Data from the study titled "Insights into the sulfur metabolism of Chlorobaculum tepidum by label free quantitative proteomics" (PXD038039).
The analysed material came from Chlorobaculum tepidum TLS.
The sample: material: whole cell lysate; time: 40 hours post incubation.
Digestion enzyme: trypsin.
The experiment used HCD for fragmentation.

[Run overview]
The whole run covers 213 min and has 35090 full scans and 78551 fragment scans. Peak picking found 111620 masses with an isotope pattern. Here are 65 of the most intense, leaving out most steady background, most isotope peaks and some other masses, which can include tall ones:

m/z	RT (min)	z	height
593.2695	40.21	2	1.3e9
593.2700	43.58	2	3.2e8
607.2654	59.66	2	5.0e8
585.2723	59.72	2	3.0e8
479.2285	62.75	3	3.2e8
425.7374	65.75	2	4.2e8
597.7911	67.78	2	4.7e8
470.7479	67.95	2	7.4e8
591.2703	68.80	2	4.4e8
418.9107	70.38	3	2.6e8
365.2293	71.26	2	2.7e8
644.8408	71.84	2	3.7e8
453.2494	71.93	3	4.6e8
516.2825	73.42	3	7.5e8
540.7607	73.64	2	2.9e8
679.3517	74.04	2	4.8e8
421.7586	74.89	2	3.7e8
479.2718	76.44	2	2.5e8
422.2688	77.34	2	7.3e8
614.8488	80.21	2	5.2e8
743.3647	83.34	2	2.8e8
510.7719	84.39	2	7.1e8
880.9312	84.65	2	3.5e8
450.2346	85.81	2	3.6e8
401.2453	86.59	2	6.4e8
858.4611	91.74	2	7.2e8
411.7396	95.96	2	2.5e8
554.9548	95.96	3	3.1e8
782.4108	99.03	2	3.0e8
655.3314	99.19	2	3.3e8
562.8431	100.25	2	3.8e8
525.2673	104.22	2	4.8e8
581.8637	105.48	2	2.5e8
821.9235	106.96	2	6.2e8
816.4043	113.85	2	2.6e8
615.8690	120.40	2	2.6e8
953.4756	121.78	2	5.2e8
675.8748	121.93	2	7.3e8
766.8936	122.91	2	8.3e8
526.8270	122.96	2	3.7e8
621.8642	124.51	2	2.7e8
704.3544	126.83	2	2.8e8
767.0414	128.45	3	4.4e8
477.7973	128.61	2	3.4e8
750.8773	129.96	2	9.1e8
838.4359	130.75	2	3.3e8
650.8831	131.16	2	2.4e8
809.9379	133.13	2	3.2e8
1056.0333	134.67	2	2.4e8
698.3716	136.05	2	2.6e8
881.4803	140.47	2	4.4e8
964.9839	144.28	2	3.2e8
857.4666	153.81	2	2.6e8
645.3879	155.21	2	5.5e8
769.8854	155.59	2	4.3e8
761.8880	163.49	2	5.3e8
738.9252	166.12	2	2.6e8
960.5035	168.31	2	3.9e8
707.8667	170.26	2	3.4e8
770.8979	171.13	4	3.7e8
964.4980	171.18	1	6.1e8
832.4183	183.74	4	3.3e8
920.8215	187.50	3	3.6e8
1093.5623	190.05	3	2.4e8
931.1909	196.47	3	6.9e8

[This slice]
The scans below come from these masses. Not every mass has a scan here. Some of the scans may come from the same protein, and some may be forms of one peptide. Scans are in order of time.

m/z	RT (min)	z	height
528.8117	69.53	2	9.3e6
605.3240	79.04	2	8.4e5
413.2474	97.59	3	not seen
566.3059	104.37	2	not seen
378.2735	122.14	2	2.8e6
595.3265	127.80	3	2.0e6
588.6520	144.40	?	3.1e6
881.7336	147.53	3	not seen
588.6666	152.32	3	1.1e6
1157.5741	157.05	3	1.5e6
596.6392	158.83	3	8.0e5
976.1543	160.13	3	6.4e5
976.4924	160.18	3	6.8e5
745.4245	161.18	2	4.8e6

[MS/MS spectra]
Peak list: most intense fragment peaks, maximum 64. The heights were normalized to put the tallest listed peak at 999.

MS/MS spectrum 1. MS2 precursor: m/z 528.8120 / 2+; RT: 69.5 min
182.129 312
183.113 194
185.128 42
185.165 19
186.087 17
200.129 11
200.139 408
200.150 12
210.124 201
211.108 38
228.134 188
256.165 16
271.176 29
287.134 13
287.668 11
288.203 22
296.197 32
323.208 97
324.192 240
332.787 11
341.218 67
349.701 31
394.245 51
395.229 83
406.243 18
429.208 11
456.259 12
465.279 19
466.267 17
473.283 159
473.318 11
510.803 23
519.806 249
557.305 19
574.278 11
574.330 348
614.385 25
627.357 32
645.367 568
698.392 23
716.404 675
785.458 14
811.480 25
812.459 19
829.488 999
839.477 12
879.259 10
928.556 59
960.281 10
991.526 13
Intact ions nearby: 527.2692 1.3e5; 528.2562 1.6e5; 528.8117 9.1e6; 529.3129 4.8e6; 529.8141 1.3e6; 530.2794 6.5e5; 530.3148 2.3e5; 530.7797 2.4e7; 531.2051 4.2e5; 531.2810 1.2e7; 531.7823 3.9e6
Fragment ions: 288.203 = y2 +IR, 473.283 = y4 +GQ, 574.330 = y5 +T, 287.668 = y5 2+, 645.367 = y6 +A, 716.404 = y7 +A, 829.488 = y8 +L, 928.556 = y9 +V, 228.134 = b2 +QV, 341.218 = b3 +L, 271.176 = y2-NH3, 456.259 = y4-NH3, 557.305 = y5-NH3, 627.357 = y6-H2O, 698.392 = y7-H2O, 349.701 = y7-H2O 2+, 811.480 = y8-H2O, 812.459 = y8-NH3, 406.243 = y8-H2O 2+, 210.124 = b2-H2O, 211.108 = b2-NH3, 323.208 = b3-H2O, 324.192 = b3-NH3, 394.245 = b4-H2O, 395.229 = b4-NH3, 465.279 = b5-H2O, 466.267 = b5-NH3, 200.139 = a2, 519.806 = precursor-H2O 2+, 185.128 = internal-LA, 186.087 = internal-GQ, 256.165 = internal-LAA, 287.134 = internal-TGQ
Best candidate: QVLAATGQIR
Assignment confidence: near certain, 99%

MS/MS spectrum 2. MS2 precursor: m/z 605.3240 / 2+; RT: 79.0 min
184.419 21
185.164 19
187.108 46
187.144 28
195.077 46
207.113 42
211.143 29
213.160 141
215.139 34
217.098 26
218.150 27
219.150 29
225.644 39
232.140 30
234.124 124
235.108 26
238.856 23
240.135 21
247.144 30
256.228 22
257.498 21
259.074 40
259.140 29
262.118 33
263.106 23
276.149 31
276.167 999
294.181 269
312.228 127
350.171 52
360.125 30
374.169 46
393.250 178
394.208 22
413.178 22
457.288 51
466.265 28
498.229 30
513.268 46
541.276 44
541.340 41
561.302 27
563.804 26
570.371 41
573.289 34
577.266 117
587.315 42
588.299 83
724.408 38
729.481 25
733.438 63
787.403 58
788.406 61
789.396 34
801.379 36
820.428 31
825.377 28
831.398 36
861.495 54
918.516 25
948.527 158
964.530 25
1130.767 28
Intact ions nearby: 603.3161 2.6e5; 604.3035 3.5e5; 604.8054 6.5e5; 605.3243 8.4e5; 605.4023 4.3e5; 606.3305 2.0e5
Fragment ions: 457.288 = y4, 570.371 = y5 +I, 733.438 = y6 +Y, 861.495 = y7 +Q, 948.527 = y8 +S, 262.118 = b2 +NF, 187.108 = y2-NH3, 234.124 = a2
Best candidate: NFSQYIRPGK
Assignment confidence: very likely, 90%

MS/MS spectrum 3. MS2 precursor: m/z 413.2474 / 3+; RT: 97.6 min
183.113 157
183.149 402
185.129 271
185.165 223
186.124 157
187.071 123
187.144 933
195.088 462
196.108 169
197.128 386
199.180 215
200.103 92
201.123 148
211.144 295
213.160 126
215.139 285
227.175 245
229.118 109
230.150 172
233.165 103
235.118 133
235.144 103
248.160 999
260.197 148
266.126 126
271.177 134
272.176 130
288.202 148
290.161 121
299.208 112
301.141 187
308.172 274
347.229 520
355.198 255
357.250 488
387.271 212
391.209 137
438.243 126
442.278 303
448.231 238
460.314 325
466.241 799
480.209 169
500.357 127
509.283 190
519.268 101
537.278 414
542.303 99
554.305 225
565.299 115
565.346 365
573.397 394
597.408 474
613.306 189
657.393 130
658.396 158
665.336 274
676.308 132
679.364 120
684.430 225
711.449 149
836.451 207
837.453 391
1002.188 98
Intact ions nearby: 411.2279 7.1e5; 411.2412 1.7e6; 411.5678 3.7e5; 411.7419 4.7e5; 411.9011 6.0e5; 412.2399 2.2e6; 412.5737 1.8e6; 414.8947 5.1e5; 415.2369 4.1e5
Fragment ions: 248.160 = y2 +TK, 347.229 = y3 +V, 460.314 = y4 +L, 573.397 = y5 +L, 195.088 = b2 +HG, 308.172 = b3 +I, 466.241 = b5 +TG, 537.278 = b6 +A, 665.336 = b7 +Q, 230.150 = y2-H2O, 684.430 = y6-NH3, 290.161 = b3-H2O, 391.209 = b4-H2O, 196.108 = b4-H2O 2+, 448.231 = b5-H2O, 519.268 = b6-H2O, 438.243 = a5, 509.283 = a6
Best candidate: HGITGAQLLVTK
Assignment confidence: near certain, 99%

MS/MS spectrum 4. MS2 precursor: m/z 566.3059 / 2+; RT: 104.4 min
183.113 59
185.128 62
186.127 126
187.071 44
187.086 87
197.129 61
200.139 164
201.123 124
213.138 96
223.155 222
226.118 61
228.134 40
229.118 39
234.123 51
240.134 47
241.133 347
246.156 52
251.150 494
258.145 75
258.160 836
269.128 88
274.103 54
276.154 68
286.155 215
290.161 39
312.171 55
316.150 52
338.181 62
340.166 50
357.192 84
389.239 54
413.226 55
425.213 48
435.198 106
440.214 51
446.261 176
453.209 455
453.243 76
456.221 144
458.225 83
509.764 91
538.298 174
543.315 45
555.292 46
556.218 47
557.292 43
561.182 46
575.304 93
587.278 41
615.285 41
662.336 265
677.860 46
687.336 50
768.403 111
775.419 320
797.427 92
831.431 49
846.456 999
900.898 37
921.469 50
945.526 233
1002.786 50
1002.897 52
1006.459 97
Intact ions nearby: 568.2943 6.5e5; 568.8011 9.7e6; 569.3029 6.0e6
Fragment ions: 276.154 = y2 +EK, 389.239 = y3 +L, 446.261 = y4 +G, 575.304 = y5 +E, 662.336 = y6 +S, 775.419 = y7 +L, 846.456 = y8 +A, 945.526 = y9 +V, 286.155 = b2 +WV, 357.192 = b3 +A, 258.145 = y2-H2O, 258.160 = a2, 183.113 = internal-LS-H2O, 185.128 = internal-AL, 187.071 = internal-EG, 201.123 = internal-LS, 274.103 = internal-SEG
Best candidate: WVALSEGLEK
Assignment confidence: near certain, 99%

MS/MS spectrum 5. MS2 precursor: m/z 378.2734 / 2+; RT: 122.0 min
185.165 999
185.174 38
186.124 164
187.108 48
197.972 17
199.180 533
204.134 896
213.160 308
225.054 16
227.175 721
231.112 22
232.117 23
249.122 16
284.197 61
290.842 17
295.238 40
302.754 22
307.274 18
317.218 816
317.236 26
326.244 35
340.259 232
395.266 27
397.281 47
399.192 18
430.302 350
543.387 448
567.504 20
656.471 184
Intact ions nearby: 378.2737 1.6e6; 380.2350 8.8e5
Fragment ions: 204.134 = y2 +GK, 317.218 = y3 +L, 430.302 = y4 +L, 543.387 = y5 +L, 656.471 = y6 +L, 213.160 = b2 +VL, 326.244 = b3 +L, 186.124 = y2-H2O, 187.108 = y2-NH3, 185.165 = a2, 199.180 = internal-LL-CO, 227.175 = internal-LL, 284.197 = internal-LLG, 340.259 = internal-LLL, 397.281 = internal-LLLG
Best candidate: VLLLLGK
Assignment confidence: near certain, 99%

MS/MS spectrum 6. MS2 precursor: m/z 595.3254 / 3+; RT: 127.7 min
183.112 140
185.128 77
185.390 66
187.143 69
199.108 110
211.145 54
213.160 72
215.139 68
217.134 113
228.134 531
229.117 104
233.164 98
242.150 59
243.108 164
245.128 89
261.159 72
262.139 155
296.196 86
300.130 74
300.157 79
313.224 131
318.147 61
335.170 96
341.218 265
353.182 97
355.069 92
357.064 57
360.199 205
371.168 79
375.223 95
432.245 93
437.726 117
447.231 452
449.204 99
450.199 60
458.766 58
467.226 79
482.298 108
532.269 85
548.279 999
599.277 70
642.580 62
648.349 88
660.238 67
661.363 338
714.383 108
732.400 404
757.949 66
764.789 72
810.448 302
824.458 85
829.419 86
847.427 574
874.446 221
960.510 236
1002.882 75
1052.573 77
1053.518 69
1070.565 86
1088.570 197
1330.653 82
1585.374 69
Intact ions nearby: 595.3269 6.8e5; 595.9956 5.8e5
Fragment ions: 360.199 = y3 +GQR, 447.231 = y4 +S, 548.279 = y5 +T, 661.363 = y6 +L, 732.400 = y7 +A, 847.427 = y8 +D, 960.510 = y9 +I, 1088.570 = y11 +GA, 228.134 = b3 +GAV, 341.218 = b4 +I, 824.458 = b9, 1052.573 = b11 +ID, 714.383 = y7-H2O, 829.419 = y8-H2O, 1070.565 = y11-H2O, 313.224 = a4, 185.128 = internal-AI, 187.143 = internal-LT-CO, 213.160 = internal-VI, 215.139 = internal-LT, 229.117 = internal-ID, 242.150 = internal-GAI, 243.108 = internal-NQ, 300.130 = internal-NQG, 300.157 = internal-AID, 371.168 = internal-NQGA
Best candidate: GAVIINQGAIDALTSGQR
Assignment confidence: near certain, 99%

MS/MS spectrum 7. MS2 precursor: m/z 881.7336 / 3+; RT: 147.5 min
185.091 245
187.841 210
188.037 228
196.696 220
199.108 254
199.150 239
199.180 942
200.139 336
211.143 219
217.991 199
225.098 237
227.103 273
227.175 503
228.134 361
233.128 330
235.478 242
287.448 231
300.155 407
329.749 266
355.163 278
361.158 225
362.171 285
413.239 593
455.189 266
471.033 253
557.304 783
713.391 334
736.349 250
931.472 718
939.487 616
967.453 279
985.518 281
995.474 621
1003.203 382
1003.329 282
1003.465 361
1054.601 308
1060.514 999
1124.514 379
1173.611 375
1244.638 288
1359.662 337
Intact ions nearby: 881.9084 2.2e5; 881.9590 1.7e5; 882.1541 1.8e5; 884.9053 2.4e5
Fragment ions: none
Best candidate: unknown

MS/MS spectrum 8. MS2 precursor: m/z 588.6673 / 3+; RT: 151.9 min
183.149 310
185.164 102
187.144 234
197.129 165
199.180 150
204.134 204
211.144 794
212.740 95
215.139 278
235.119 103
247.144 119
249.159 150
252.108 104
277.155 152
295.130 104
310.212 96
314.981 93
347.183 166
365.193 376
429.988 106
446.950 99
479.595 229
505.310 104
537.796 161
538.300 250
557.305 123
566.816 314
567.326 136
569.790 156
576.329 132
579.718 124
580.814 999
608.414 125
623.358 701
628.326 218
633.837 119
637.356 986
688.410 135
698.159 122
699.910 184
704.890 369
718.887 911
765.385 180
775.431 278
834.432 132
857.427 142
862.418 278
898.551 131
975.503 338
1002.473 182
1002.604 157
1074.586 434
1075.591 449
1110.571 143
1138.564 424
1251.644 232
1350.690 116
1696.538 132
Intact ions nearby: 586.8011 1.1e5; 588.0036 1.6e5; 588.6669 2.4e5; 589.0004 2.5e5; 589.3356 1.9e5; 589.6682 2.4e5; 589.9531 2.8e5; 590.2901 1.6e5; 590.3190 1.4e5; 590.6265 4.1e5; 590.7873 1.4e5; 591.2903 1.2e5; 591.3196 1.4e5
Fragment ions: 215.139 = y2 +VP, 608.414 = b6, 580.814 = b10 2+, 637.356 = b11 2+ +L, 718.887 = b12 2+ +Y, 775.431 = b13 2+ +L, 197.129 = y2-H2O, 310.212 = y3-H2O, 1138.564 = y9-H2O, 569.790 = y9-H2O 2+, 1251.644 = y10-H2O
Best candidate: GLKPVIHYDHLYLVP
Assignment confidence: very likely, 90%

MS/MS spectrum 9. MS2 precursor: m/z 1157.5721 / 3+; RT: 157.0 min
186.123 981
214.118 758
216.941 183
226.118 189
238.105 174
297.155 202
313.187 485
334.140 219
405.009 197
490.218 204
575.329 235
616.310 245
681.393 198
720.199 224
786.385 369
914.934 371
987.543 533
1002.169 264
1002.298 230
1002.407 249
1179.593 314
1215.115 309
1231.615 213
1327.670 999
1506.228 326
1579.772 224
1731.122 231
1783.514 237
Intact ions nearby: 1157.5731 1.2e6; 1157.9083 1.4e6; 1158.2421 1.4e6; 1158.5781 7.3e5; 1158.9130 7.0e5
Fragment ions: 575.329 = y5, 987.543 = y9, 1231.615 = y11 +ED, 616.310 = y11 2+, 786.385 = y15 2+, 914.934 = y18 2+ +GEA, 1179.593 = y23 2+, 1215.115 = y24 2+ +A, 1327.670 = y26 2+ +PQ, 1506.228 = y30 2+, 1579.772 = y31 2+ +F, 214.118 = b2 +NV, 313.187 = b3 +V, 186.123 = a2, 226.118 = internal-PQ, 297.155 = internal-PQA, 334.140 = internal-FGE
Best candidate: NVVFGEGNPQAGLFVIGEAPGADEDAQGRPFVGR
Assignment confidence: very likely, 90%

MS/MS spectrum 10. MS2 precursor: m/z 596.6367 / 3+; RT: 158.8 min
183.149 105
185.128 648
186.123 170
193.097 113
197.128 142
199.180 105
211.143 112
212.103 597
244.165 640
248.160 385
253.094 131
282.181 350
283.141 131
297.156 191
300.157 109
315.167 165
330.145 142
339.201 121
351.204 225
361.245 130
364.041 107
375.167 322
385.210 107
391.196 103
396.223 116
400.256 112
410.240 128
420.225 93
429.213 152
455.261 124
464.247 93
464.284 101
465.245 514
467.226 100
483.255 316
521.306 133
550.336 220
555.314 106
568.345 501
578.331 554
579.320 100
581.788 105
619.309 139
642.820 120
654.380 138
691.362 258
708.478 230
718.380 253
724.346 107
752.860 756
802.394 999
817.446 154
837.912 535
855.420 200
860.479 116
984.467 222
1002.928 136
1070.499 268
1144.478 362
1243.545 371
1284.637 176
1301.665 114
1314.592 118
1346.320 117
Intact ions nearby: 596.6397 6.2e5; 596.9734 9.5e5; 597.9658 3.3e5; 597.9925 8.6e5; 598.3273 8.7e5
Fragment ions: none
Best candidate: no confident match

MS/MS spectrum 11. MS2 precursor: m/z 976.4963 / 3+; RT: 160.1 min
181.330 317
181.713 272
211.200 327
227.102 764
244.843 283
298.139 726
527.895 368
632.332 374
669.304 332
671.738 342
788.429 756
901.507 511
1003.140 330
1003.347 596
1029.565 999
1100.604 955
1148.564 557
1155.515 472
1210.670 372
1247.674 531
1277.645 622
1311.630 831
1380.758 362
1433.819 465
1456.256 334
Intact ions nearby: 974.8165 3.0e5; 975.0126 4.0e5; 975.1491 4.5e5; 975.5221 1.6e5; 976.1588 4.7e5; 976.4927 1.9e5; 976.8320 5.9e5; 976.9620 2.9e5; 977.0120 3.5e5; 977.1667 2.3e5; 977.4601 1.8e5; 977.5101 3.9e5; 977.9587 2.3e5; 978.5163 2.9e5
Fragment ions: 632.332 = y6, 788.429 = y8 +GV, 901.507 = y9 +L, 1029.565 = y11 +GA, 1100.604 = y12 +A, 1247.674 = y13 +F, 1148.564 = b12, 1311.630 = b13 +Y, 227.102 = internal-PE, 298.139 = internal-PEA
Best candidate: LGATLHESPNAGYPEAAFAGALGVTLGGER selected as M+1
Assignment confidence: very likely, 90%

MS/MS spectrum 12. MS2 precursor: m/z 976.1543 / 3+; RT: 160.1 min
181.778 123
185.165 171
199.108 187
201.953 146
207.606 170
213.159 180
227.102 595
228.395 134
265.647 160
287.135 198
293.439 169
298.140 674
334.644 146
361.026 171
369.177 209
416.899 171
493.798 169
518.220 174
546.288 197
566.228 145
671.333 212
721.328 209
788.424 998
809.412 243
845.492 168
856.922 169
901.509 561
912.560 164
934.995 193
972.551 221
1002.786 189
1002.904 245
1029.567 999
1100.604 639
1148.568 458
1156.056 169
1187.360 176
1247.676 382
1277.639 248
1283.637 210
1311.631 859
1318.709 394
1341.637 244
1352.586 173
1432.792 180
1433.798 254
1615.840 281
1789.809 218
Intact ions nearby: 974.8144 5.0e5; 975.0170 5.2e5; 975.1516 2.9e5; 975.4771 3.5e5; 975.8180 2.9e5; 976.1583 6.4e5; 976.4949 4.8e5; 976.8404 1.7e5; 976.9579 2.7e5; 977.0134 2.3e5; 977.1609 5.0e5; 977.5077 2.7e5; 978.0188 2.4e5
Fragment ions: 788.424 = y8, 901.509 = y9 +L, 972.551 = y10 +A, 1029.567 = y11 +G, 1100.604 = y12 +A, 1247.676 = y13 +F, 1318.709 = y14 +A, 1615.840 = y17 +PEA, 809.412 = b8, 1148.568 = b12, 1311.631 = b13 +Y, 1283.637 = b27 2+, 287.135 = y2-NH3, 199.108 = internal-PE-CO, 227.102 = internal-PE, 298.140 = internal-PEA, 369.177 = internal-PEAA
Best candidate: LGATLHESPNAGYPEAAFAGALGVTLGGER
Assignment confidence: very likely, 90%

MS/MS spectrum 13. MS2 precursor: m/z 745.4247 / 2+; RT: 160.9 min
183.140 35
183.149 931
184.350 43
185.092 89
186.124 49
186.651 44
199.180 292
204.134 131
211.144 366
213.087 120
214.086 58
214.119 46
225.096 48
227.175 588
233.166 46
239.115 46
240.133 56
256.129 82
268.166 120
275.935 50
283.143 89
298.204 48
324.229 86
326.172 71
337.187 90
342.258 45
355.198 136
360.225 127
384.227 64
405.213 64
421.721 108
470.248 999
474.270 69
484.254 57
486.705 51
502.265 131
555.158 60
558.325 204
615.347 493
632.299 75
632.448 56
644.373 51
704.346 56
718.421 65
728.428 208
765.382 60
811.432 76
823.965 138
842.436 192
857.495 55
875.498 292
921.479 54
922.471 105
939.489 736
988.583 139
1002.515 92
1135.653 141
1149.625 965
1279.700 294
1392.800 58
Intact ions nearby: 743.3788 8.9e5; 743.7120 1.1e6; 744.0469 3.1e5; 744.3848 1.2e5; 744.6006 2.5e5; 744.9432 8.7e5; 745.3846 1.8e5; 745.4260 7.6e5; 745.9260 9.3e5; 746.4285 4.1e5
Fragment ions: none
Best candidate: none found

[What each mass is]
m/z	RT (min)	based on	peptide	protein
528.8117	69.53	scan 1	QVLAATGQIR	proB
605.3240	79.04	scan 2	NFSQYIRPGK	proB
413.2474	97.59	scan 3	HGITGAQLLVTK	proB
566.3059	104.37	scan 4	WVALSEGLEK	proB
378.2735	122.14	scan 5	VLLLLGK	Type-4 uracil-DNA glycosylase (Q8KFW4)
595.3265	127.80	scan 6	GAVIINQGAIDALTSGQR	proB
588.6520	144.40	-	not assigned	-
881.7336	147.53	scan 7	not assigned	-
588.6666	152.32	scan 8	GLKPVIHYDHLYLVP	proB
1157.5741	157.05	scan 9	NVVFGEGNPQAGLFVIGEAPGADEDAQGRPFVGR	Type-4 uracil-DNA glycosylase (Q8KFW4)
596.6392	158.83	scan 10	not assigned	-
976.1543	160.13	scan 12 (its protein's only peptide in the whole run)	LGATLHESPNAGYPEAAFAGALGVTLGGER	cobD (rests on one peptide)
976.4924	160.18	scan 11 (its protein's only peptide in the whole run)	LGATLHESPNAGYPEAAFAGALGVTLGGER selected as M+1	cobD (rests on one peptide)
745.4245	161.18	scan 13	not assigned	-

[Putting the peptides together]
- Scans 1, 2, 3, 4, 6 and 8: 6 peptides of Glutamate 5-kinase (proB, Q8KCG4). These scans cover residues 77-86, 98-109, 198-207, 268-295 and 347-361 of its 361 residues.
- Scans 5 and 9: 2 peptides of Type-4 uracil-DNA glycosylase (CT0206, Q8KFW4). These scans cover residues 46-79 and 137-143 of its 208 residues.